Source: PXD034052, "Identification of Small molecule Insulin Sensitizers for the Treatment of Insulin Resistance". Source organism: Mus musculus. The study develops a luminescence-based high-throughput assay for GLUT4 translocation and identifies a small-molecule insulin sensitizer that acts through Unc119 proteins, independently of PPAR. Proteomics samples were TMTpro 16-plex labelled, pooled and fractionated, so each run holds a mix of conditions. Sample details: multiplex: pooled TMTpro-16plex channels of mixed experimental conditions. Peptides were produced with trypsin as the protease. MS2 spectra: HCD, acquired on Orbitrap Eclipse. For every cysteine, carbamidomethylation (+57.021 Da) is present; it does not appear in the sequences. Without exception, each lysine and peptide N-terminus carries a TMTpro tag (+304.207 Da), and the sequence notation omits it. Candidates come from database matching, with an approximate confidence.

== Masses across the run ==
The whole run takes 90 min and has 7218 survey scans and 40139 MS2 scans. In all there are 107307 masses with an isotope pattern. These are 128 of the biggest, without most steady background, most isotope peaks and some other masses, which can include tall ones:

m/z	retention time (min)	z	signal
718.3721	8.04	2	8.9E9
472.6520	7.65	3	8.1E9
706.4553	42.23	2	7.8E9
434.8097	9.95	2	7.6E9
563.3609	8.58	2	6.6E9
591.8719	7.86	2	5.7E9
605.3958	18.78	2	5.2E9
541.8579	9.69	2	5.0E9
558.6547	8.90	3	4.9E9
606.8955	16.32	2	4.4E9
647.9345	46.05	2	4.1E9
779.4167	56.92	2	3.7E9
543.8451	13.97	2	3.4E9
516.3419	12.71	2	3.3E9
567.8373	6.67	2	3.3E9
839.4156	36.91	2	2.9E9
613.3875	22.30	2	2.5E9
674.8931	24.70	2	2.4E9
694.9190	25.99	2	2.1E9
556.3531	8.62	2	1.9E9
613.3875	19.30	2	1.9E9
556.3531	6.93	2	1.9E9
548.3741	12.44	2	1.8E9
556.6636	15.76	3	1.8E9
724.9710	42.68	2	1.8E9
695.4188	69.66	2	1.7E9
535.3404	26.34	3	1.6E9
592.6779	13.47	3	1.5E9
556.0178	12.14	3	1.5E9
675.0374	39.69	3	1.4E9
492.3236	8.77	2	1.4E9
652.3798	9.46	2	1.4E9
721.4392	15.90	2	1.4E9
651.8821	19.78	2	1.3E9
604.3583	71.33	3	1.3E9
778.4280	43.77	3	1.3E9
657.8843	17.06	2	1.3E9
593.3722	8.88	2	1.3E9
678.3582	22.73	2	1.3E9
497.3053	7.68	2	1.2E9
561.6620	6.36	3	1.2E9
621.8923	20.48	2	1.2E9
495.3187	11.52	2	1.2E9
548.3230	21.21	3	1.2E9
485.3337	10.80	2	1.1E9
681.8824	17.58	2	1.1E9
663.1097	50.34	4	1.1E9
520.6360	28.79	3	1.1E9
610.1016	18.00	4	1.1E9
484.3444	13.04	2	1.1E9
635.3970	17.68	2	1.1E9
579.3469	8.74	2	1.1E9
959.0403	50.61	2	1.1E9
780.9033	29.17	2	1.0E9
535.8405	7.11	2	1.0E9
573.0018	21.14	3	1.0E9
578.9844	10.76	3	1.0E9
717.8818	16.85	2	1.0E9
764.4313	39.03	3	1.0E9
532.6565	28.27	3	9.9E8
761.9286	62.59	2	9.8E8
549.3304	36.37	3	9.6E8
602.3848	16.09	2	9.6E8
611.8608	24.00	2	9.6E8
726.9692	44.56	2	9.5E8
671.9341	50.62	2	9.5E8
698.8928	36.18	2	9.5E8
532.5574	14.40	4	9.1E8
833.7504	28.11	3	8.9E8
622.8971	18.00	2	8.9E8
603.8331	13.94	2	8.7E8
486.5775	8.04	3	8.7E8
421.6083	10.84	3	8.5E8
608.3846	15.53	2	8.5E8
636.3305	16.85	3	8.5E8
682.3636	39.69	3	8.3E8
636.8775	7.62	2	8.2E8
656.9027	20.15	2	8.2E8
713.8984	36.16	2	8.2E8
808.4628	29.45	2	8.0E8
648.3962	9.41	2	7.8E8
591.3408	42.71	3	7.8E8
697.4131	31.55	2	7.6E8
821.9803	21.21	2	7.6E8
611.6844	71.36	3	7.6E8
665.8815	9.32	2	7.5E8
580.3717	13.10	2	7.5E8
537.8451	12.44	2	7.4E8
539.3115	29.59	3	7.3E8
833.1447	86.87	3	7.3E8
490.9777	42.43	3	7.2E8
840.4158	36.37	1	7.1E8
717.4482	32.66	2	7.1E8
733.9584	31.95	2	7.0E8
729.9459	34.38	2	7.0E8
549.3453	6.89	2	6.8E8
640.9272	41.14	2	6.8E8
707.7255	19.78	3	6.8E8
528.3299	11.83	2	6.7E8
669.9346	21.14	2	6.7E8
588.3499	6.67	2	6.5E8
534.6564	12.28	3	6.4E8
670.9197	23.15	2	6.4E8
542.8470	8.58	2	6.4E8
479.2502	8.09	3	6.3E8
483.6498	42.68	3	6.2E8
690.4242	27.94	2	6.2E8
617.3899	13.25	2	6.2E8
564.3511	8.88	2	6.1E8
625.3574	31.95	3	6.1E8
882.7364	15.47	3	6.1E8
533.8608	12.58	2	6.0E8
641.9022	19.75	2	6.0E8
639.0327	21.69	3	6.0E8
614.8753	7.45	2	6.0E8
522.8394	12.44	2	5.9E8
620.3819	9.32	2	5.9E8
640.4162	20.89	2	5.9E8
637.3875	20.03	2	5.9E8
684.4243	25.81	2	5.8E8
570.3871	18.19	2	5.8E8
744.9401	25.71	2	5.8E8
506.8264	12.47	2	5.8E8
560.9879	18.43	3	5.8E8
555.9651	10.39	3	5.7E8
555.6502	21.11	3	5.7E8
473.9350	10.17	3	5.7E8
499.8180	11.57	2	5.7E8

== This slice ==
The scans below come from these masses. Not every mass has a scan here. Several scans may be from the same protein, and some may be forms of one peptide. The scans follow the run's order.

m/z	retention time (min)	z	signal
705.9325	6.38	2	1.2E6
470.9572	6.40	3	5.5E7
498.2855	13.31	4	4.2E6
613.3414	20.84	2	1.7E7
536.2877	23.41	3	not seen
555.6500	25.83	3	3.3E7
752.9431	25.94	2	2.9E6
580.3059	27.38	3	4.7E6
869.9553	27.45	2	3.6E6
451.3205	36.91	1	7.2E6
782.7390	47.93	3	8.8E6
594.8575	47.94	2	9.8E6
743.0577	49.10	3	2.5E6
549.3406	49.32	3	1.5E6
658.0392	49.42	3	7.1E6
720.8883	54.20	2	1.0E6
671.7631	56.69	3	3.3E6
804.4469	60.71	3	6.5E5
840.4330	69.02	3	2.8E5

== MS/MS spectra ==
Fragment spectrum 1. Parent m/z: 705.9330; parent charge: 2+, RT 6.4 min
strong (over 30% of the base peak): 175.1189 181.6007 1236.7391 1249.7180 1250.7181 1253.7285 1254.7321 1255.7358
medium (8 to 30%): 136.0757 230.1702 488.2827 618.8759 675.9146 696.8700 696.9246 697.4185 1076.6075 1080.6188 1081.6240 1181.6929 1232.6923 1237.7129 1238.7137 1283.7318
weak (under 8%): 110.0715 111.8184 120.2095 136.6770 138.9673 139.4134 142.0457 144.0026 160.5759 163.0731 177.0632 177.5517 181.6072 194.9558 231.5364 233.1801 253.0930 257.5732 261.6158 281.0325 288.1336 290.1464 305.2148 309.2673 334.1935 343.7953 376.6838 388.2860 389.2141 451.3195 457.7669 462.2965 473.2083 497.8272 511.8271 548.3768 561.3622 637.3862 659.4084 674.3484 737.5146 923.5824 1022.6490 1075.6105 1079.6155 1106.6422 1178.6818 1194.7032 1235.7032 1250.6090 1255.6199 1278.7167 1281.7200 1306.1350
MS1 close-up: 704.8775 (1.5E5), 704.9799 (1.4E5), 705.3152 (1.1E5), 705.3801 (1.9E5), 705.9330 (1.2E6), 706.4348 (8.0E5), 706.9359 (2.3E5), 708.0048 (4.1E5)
Ranked matches:
#1 KGEVVDR, good
From: Cullin-3 (Cul3, Q9JLV5)
Peak annotations:
175.12: y1+
290.15: y2+
305.21: cleaved tag
389.21: y3+
488.28: y4+
511.83: b4++
561.36: b5++
618.88: b6++
674.35: y6+
696.92: prec-H2O++
697.42: prec-NH3++
737.51: b1+
923.58: b3+
1022.65: b4+
1236.74: b6+

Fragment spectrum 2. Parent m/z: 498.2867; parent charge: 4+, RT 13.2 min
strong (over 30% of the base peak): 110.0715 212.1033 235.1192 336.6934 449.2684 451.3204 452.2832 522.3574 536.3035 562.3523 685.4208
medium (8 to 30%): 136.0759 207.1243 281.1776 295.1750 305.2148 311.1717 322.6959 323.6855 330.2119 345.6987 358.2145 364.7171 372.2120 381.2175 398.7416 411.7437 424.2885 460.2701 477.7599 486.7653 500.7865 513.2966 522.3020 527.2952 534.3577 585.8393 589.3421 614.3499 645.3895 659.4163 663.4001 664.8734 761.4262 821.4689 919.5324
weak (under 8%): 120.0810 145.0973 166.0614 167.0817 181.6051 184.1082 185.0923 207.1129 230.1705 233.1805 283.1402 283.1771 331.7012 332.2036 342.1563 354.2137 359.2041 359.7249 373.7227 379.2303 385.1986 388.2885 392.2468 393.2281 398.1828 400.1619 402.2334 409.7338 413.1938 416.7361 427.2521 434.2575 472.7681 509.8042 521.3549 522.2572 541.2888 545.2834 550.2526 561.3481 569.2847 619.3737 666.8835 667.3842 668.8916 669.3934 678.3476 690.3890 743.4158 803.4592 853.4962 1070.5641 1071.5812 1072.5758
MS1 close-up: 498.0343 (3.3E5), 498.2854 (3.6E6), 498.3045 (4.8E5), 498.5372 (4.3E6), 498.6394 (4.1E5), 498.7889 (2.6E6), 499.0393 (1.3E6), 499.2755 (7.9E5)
Ranked matches:
#1 FHTAPNVPHYAK, firm
From: Methionine aminopeptidase 1 (Metap1, Q8BP48)
Peak annotations:
110.07: imm(H)
120.08: imm(F)
136.08: imm(Y)
184.11: PN-CO internal
207.12: PH-CO internal
212.10: PN internal
235.12: PH internal
283.14: APN internal
295.18: b2++
305.21: cleaved tag
311.17: PNV internal
336.69: b3-H2O++
345.70: b3++
372.21: b4-H2O++
381.22: b4++
398.18: PHY internal
411.74: y4++
424.29: a1+
451.32: y1+
452.28: b1+
460.27: y5++
477.76: b6-H2O++
486.77: b6++
509.80: y6++
522.36: y2+
527.30: b7-H2O++
536.30: b7++
545.28: PNVPH internal
561.35: a2+
589.34: b2+
685.42: y3+
690.39: b3+
743.42: b4-H2O+
761.43: b4+
919.53: y5+

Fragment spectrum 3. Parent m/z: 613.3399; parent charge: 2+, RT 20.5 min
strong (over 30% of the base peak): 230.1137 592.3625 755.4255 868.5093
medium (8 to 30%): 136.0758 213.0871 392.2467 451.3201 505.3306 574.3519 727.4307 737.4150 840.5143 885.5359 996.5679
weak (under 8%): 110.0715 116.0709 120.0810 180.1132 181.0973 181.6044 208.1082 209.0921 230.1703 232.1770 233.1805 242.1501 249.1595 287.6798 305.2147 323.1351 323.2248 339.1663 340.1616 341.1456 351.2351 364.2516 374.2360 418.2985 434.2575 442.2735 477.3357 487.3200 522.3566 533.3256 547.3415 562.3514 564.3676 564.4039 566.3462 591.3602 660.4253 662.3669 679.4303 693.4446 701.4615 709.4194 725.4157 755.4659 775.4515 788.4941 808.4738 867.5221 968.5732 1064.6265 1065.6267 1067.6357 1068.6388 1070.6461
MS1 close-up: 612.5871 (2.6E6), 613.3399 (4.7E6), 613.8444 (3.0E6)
Ranked matches:
#1 SISYIQPN, firm
From: Myeloid-associated differentiation marker (Myadm, O35682)
Peak annotations:
136.08: imm(Y)
213.09: y2-NH3+
230.11: y2+
242.15: IQ internal
305.21: cleaved tag
340.16: y3-H2O+
341.15: y3-NH3+
364.25: a1+
392.25: b1+
477.34: a2+
487.32: b2-H2O+
505.33: b2+
564.37: a3+
574.35: b3-H2O+
592.36: b3+
727.43: a4+
737.42: b4-H2O+
755.43: b4+
840.51: a5+
868.51: b5+
968.57: a6+
996.57: b6+

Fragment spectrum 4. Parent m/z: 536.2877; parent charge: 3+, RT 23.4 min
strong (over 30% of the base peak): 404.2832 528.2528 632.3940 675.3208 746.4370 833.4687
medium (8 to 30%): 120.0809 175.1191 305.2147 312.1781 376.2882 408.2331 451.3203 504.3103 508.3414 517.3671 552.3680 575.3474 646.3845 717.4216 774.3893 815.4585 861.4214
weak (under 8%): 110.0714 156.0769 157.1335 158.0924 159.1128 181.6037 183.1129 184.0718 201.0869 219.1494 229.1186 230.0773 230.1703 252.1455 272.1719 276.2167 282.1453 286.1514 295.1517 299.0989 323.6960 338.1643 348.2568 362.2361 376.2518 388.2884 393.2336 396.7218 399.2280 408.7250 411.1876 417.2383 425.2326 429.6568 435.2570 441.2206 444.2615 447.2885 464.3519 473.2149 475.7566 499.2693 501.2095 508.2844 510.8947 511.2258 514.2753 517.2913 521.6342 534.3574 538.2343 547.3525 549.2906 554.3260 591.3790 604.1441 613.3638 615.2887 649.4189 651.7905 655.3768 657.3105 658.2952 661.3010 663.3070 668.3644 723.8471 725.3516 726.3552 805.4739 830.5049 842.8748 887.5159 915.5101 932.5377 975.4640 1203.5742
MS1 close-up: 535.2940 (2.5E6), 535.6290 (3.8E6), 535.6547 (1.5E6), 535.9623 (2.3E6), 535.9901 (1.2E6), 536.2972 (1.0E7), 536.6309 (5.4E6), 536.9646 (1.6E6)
Ranked matches:
#1 VLDNSVFSEHR, firm
From: Clathrin heavy chain 1 (Cltc, Q68FD5)
Peak annotations:
110.07: imm(H)
120.08: imm(F)
158.09: y1-NH3+
175.12: y1+
229.12: LD internal
230.08: DN internal
295.15: y2-NH3+
305.21: cleaved tag
312.18: y2+
338.16: y5++
376.29: a1+
404.28: b1+
441.22: y3+
501.21: FSEH internal
511.23: y4-NH3+
517.37: b2+
528.25: y4+
632.39: b3+
657.31: y5-H2O+
658.30: y5-NH3+
675.32: y5+
746.44: b4+
774.39: y6+
805.47: a5+
815.46: b5-H2O+
833.47: b5+
861.42: y7+
915.51: b6-NH3+
932.54: b6+
975.46: y8+
1203.57: y10+

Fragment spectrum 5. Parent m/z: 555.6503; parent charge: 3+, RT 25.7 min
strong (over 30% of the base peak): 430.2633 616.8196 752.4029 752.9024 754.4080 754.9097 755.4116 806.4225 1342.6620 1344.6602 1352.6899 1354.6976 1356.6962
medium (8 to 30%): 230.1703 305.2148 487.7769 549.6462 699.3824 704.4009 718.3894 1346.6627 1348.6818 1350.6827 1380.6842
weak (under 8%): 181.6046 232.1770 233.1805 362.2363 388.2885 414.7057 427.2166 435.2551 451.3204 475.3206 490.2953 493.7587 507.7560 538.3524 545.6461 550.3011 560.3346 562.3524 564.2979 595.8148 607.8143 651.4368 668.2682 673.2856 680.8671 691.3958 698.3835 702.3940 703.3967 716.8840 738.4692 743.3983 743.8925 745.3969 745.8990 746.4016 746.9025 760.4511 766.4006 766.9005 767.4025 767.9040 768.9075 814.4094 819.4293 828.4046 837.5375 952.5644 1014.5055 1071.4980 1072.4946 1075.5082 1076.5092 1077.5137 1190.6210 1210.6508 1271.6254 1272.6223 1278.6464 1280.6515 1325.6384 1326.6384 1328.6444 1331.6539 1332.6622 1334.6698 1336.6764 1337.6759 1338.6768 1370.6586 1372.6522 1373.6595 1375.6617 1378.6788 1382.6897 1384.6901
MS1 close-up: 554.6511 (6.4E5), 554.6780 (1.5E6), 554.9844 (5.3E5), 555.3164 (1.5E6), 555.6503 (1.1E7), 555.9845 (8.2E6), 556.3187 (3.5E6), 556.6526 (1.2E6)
Ranked matches:
#1 GLSEDVSISK and a sodium ion in place of a proton (+21.982 Da), position not fixed by the fragments, tentative
From: 116 kDa U5 small nuclear ribonucleoprotein component (Eftud2, O08810), if the peptide is right
Peak annotations:
305.21: cleaved tag
362.24: b1+
451.32: y1+
475.32: b2+
487.78: y6++
538.35: y2+
549.65: prec-H2O+++
562.35: b3+
595.81: y8++
651.44: y3+
691.40: b4+
738.47: y4+
828.40: b5+
837.54: y5+
1014.51: b7+
1190.62: y8+

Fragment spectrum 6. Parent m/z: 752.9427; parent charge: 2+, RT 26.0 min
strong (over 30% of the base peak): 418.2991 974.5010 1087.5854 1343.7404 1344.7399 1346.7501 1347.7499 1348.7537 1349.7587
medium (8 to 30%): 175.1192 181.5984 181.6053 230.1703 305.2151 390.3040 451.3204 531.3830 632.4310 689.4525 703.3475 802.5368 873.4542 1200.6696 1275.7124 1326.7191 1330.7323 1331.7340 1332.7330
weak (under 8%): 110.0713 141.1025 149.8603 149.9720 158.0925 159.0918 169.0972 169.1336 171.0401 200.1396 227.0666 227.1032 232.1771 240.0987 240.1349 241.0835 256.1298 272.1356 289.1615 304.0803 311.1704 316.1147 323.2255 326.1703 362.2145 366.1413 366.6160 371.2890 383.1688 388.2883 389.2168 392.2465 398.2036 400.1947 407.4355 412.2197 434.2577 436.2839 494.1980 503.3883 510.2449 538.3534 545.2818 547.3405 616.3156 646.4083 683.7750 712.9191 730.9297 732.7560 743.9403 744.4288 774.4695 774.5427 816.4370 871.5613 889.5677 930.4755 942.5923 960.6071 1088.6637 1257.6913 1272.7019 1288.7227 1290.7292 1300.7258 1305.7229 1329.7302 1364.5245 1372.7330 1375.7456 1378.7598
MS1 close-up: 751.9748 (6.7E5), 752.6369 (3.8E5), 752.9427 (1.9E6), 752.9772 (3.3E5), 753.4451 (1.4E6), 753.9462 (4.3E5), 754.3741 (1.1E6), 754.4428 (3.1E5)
Ranked matches:
#1 LLTGISAQQNR, firm
From: Clathrin heavy chain 1 (Cltc, Q68FD5)
Peak annotations:
158.09: y1-NH3+
175.12: y1+
272.14: y2-NH3+
289.16: y2+
305.22: cleaved tag
390.30: a1+
400.19: y3-NH3+
418.30: b1+
503.39: a2+
531.38: b2+
545.28: y4+
616.32: y5+
632.43: b3+
689.45: b4+
703.35: y6+
743.94: prec-H2O++
744.43: prec-NH3++
774.54: a5+
802.54: b5+
816.44: y7+
871.56: b6-H2O+
873.45: y8+
889.57: b6+
942.59: b7-H2O+
960.61: b7+
974.50: y9+
1087.59: y10+
1088.66: b8+

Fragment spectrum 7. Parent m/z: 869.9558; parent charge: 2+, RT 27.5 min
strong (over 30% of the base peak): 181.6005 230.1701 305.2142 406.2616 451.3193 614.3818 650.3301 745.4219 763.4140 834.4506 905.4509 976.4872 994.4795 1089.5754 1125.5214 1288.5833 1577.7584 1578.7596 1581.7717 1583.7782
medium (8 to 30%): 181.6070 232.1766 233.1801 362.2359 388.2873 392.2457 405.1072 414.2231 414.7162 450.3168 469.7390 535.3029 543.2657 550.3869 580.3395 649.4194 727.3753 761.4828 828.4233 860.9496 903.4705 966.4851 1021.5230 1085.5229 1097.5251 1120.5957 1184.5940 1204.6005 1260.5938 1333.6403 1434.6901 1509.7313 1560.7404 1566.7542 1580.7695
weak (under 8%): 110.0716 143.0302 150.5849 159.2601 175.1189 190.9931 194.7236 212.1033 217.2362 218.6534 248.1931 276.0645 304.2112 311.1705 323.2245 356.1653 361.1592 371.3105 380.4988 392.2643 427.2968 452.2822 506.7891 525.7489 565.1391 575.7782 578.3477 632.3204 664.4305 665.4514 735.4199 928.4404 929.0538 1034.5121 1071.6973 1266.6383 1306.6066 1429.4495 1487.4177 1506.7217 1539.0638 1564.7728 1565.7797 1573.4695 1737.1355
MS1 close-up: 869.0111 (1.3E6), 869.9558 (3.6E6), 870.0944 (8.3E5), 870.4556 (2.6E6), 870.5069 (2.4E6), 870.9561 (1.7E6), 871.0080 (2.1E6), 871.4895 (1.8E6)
Ranked matches:
#1 TEDLACMYK, firm
From: Cullin-3 (Cul3, Q9JLV5)
Peak annotations:
305.21: cleaved tag
406.26: b1+
451.32: y1+
535.30: b2+
614.38: y2+
632.32: b3-H2O+
650.33: b3+
735.42: a4+
745.42: y3+
763.41: b4+
834.45: b5+
860.95: prec-H2O++
905.45: y4+
966.49: a6+
976.49: y5+
994.48: b6+
1089.58: y6+
1097.53: a7+
1125.52: b7+
1204.60: y7+
1260.59: a8+
1288.58: b8+
1333.64: y8+

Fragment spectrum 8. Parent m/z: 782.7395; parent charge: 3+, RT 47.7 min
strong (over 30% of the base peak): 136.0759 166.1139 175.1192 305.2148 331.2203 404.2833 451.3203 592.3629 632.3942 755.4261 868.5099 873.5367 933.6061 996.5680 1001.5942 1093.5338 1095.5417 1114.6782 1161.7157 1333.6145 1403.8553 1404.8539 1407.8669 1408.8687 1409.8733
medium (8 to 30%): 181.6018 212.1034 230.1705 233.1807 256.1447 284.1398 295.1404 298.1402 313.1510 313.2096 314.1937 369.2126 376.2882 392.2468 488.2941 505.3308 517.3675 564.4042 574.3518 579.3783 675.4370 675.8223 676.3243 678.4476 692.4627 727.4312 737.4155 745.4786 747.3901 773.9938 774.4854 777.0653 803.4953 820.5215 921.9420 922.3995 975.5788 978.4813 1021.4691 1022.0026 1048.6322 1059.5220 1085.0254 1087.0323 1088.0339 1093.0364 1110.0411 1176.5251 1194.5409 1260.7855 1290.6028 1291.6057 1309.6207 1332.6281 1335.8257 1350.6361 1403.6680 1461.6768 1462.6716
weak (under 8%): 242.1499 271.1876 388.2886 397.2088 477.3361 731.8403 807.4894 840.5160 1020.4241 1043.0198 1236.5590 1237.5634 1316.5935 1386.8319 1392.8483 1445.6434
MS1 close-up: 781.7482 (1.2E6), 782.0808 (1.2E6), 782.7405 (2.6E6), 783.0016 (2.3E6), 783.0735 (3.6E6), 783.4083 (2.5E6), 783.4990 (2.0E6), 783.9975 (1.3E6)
Relative to scan 3, this peptide measures about 1120.53 Da heavier. The peaks in common include that scan's b1+, b2+, b3+, b4+, b5+ and b6+. Shifted by that mass: that scan's y2+ to 1350.64 (y10+ here).
Ranked matches:
#1 SISYIQPNTVCFWDRR, firm
From: Myeloid-associated differentiation marker (Myadm, O35682)
Peak annotations:
136.08: imm(Y)
166.11: y2++
175.12: y1+
295.14: PNT-H2O internal
305.21: cleaved tag
313.15: PNT internal
313.21: y2-H2O+
314.19: y2-NH3+
331.22: y2+
392.25: b1+
477.34: a2+
505.33: b2+
574.35: b3-H2O+
592.36: b3+
675.82: y10++
676.32: y10++ iso1
727.43: a4+
737.42: b4-H2O+
755.43: b4+
777.07: prec-NH3+++
840.52: a5+
868.51: b5+
922.40: y6-NH3+
996.57: b6+
1021.47: y7-NH3+
1236.56: y9-NH3+
1237.56: y9-NH3+ iso1
1332.63: y10-H2O+
1333.61: y10-NH3+
1350.64: y10+
1461.68: y11-NH3+
1462.67: y11-NH3+ iso1

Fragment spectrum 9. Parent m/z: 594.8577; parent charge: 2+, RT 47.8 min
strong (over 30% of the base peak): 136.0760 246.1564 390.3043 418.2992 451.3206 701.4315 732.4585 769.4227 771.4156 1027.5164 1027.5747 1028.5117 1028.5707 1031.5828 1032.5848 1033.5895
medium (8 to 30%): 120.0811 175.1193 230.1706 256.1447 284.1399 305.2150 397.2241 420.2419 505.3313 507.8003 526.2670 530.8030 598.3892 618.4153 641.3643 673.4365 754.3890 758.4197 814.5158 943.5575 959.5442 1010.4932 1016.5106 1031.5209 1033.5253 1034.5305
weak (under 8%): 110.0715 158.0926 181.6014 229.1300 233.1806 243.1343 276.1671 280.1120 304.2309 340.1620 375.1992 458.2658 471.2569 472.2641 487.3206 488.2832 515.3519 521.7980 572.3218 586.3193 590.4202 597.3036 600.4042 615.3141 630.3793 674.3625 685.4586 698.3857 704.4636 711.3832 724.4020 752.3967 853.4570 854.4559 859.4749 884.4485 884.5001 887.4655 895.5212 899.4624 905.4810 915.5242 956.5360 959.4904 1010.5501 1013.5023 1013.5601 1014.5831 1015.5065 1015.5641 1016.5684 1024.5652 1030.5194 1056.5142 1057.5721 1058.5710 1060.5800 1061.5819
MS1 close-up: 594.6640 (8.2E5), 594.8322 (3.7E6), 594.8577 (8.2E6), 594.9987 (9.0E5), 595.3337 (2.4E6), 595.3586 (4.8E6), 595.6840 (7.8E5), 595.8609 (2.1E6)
Ranked matches:
#1 LPWLEAR, firm
From: Clathrin heavy chain 1 (Cltc, Q68FD5)
Peak annotations:
158.09: y1-NH3+
175.12: y1+
229.13: y2-NH3+
246.16: y2+
305.22: cleaved tag
375.20: y3+
390.30: a1+
397.22: PWL internal
418.30: b1+
471.26: y4-NH3+
488.28: y4+
515.35: b2+
526.27: PWLE internal
597.30: PWLEA internal
673.44: a3+
674.36: y5+
701.43: b3+
754.39: y6-NH3+
771.42: y6+
814.52: b4+
943.56: b5+

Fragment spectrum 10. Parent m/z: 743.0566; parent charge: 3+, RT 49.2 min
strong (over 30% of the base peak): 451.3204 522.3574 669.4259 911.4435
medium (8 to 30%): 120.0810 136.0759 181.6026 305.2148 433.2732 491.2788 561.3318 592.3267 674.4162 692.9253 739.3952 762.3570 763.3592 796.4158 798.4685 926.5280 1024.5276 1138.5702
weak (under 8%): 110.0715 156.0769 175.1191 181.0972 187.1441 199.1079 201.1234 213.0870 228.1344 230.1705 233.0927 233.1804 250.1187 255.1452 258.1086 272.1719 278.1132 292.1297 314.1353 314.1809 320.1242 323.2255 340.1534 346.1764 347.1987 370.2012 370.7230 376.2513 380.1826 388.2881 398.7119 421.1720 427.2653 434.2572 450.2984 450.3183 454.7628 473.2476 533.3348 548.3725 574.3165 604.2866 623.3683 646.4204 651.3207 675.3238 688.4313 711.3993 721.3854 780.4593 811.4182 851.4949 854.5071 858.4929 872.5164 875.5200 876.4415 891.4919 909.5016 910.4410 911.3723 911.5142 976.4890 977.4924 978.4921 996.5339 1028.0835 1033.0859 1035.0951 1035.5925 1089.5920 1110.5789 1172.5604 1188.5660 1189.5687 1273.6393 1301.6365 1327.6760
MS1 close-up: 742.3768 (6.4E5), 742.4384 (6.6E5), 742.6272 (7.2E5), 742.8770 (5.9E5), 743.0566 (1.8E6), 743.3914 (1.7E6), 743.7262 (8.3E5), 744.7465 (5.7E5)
Ranked matches:
#1 ADTFGDINYQEFAK, firm
From: 116 kDa U5 small nuclear ribonucleoprotein component (Eftud2, O08810)
Peak annotations:
120.08: imm(F)
136.08: imm(Y)
228.13: IN internal
250.12: NY-CO internal
258.11: QE internal
278.11: NY internal
292.13: YQ internal
305.21: cleaved tag
320.12: FGD internal
376.25: b1+
421.17: YQE internal
451.32: y1+
454.76: y5-H2O++
491.28: b2+
522.36: y2+
574.32: b3-H2O+
592.33: b3+
669.43: y3+
711.40: a4+
721.39: b4-H2O+
739.40: b4+
780.46: y4-H2O+
796.42: b5+
798.47: y4+
909.50: y5-NH3+
911.44: b6+
926.53: y5+
996.53: a7+
1024.53: b7+
1089.59: y6+
1110.58: a8+
1138.57: b8+
1273.64: a9+
1301.64: b9+

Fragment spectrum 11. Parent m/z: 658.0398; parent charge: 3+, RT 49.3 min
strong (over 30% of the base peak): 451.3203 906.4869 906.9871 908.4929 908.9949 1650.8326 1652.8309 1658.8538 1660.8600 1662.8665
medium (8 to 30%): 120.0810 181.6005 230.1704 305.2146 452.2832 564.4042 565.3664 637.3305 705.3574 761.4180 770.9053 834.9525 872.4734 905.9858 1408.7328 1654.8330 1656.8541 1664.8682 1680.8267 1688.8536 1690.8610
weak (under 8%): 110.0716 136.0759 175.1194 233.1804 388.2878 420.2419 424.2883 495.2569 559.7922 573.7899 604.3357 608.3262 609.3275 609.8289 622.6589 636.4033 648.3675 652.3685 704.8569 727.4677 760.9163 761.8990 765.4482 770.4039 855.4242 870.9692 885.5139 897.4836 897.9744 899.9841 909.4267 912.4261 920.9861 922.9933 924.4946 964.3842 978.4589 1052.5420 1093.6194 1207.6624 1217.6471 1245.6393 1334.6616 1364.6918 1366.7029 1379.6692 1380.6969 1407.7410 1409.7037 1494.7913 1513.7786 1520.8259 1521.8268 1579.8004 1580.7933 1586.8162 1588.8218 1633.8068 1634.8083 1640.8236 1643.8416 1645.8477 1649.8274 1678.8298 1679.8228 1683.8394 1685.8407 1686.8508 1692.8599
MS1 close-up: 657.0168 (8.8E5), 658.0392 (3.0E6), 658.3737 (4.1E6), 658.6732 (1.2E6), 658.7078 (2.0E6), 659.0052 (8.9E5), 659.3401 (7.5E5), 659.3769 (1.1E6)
Ranked matches: unidentified

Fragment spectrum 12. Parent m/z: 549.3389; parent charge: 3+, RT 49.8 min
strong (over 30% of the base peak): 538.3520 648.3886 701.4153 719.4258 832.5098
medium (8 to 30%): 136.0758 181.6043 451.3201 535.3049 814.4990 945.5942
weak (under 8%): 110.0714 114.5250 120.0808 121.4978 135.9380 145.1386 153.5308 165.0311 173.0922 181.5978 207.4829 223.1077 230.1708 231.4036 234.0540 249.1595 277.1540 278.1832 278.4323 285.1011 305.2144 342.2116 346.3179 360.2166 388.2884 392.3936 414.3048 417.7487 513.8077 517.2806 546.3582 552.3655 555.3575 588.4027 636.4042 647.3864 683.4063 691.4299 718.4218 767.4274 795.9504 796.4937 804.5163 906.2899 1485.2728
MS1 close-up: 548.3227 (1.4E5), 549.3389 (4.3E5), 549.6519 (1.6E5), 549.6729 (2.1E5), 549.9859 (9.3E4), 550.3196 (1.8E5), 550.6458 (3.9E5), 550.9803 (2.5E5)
Ranked matches:
#1 TELAILYSK, firm
From: Clathrin heavy chain 1 (Cltc, Q68FD5)
Peak annotations:
136.08: imm(Y)
249.16: LY-CO internal
277.15: LY internal
305.21: cleaved tag
451.32: y1+
535.30: b2+
538.35: y2+
648.39: b3+
683.41: y3-H2O+
691.43: a4+
701.42: y3+
719.43: b4+
796.49: y4-H2O+
804.52: a5+
814.50: y4+
832.51: b5+
945.59: b6+

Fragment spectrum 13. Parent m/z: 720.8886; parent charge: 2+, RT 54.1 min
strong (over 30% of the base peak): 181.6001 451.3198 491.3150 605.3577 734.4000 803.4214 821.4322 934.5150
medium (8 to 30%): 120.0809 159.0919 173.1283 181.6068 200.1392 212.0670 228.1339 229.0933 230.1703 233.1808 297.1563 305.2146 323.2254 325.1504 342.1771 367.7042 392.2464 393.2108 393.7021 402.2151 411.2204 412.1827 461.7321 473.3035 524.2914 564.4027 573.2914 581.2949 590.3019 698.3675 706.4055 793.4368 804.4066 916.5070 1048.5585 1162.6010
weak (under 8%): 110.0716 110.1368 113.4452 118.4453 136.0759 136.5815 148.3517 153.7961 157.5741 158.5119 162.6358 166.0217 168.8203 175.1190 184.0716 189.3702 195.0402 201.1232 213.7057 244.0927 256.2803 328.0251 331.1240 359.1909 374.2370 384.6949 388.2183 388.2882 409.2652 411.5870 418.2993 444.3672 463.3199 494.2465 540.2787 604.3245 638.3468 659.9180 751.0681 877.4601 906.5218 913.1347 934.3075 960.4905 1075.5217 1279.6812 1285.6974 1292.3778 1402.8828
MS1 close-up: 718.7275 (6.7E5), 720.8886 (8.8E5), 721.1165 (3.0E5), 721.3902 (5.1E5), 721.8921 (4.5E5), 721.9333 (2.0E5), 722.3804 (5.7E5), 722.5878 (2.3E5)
Ranked matches:
#1 SVNESLNNLF, firm
From: Clathrin heavy chain 1 (Cltc, Q68FD5)
Peak annotations:
120.08: imm(F)
173.13: SL-CO internal
200.14: LN-CO internal
201.12: SL internal
228.13: LN internal
229.09: NN internal
244.09: NE internal
305.21: cleaved tag
331.12: NES internal
342.18: LNN internal
392.25: b1+
393.21: y3+
463.32: a2+
473.30: b2-H2O+
491.32: b2+
605.36: b3+
706.41: a4+
734.40: b4+
793.44: a5+
803.42: b5-H2O+
804.41: b5-NH3+
821.43: b5+
906.52: a6+
916.51: b6-H2O+
934.52: b6+
1048.56: b7+
1162.60: b8+

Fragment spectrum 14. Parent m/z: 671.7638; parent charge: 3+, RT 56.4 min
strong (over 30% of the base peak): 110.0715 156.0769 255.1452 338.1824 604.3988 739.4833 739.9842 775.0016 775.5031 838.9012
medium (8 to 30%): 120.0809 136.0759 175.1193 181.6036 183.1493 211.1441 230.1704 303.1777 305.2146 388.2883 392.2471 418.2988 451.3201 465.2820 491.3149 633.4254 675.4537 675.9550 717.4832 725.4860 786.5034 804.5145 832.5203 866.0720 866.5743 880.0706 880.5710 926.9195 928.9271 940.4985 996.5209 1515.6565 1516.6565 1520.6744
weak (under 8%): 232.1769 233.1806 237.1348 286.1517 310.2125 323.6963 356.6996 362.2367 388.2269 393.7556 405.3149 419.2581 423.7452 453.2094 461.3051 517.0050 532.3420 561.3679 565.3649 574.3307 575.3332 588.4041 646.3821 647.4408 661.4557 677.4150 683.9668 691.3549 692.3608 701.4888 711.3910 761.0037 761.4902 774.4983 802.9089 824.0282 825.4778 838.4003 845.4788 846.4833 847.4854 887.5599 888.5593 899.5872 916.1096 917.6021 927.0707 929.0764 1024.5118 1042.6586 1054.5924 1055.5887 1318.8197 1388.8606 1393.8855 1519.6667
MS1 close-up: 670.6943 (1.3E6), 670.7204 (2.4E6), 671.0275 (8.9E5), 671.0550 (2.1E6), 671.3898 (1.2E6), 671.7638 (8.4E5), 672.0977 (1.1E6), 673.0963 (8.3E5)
Ranked matches:
#1 SVLISLKQAPLVH, firm
From: Clathrin light chain A (Clta, O08585)
Peak annotations:
110.07: imm(H)
156.08: y1+
237.13: y2-H2O+
255.15: y2+
305.21: cleaved tag
310.21: PLV internal
392.25: b1+
465.28: y4+
491.31: b2+
604.40: b3+
633.43: SLK internal
675.45: b7++
675.96: b7++ iso1
717.48: b4+
739.48: b8++
739.98: b8++ iso1
775.00: b9++
775.50: b9++ iso1
786.50: b5-H2O+
804.51: b5+
880.07: b11++
880.57: b11++ iso1
899.59: b6-H2O+
917.60: b6+
Likely interfering peptide: NLNQALLDLHALGSAR, charge 3, m/z 670.72; its peaks: y1+ 175.12, b2+ 532.34, y6+ 574.33, b3+ 646.38, y7+ 711.39, b5+ 845.48

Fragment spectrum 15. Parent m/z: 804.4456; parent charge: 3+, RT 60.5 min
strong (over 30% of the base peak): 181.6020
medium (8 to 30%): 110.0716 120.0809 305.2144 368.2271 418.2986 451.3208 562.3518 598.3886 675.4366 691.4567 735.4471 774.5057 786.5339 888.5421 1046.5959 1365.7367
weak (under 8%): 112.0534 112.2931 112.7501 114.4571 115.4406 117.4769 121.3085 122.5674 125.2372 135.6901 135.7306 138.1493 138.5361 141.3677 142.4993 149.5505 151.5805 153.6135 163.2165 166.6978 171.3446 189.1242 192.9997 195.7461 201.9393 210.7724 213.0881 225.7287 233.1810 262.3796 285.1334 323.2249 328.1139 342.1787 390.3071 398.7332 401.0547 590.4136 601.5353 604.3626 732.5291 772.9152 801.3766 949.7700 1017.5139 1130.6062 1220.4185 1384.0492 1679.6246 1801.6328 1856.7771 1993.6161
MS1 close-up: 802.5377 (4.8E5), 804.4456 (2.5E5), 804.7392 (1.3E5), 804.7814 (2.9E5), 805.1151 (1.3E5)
Ranked matches:
#1 LGSIVNFSQDPDVHFK, firm
From: Clathrin heavy chain 1 (Cltc, Q68FD5)
Peak annotations:
110.07: imm(H)
120.08: imm(F)
305.21: cleaved tag
328.11: DPD internal
368.23: y3++
390.31: a1+
418.30: b1+
451.32: y1+
562.35: b3+
598.39: y2+
675.44: b4+
735.45: y3+
774.51: b5+
888.54: b6+
1046.60: y6+
1365.74: b10+

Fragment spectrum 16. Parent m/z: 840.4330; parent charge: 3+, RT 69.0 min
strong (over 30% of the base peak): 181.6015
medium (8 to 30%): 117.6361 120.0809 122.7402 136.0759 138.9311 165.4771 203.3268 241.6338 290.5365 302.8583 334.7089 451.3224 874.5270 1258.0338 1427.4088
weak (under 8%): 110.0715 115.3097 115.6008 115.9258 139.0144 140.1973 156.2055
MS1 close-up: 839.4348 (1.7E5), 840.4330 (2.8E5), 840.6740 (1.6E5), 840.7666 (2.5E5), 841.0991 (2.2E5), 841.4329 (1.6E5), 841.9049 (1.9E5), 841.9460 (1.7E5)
Ranked matches: not identified

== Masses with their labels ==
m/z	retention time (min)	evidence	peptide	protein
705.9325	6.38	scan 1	KGEVVDR	Cul3
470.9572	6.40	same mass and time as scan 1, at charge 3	KGEVVDR	Cul3
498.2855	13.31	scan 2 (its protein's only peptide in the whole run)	FHTAPNVPHYAK	Metap1 (rests on one peptide)
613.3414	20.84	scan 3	SISYIQPN	Myadm
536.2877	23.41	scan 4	VLDNSVFSEHR	Cltc
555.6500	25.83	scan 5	GLSEDVSISK, carrying a sodium ion in place of a proton (+21.982 Da) at an undetermined site (only a guess)	Eftud2, if the peptide is right
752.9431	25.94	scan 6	LLTGISAQQNR	Cltc
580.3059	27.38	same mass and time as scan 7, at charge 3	TEDLACMYK	Cul3
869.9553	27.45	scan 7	TEDLACMYK	Cul3
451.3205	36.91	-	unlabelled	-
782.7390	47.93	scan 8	SISYIQPNTVCFWDRR	Myadm
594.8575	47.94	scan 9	LPWLEAR	Cltc
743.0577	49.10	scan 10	ADTFGDINYQEFAK	Eftud2
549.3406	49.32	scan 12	TELAILYSK	Cltc
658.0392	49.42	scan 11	unlabelled	-
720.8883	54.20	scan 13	SVNESLNNLF	Cltc
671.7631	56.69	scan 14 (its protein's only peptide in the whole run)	SVLISLKQAPLVH	Clta (rests on one peptide)
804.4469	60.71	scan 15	LGSIVNFSQDPDVHFK	Cltc
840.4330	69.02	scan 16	unlabelled	-

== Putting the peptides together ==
- Scans 1 and 7: 2 peptides of Cullin-3 (Cul3, Q9JLV5). These scans cover residues 174-180 and 293-301 of its 768 residues.
- Scans 3 and 8: 2 peptides of Myeloid-associated differentiation marker (Myadm, O35682). These scans cover residues 276-291 of its 320 residues.
- Scans 4, 6, 9, 12, 13 and 15: 6 peptides of Clathrin heavy chain 1 (Cltc, Q68FD5). These scans cover residues 166-176, 715-730, 859-865, 1012-1022, 1318-1326 and 1462-1471 of its 1675 residues.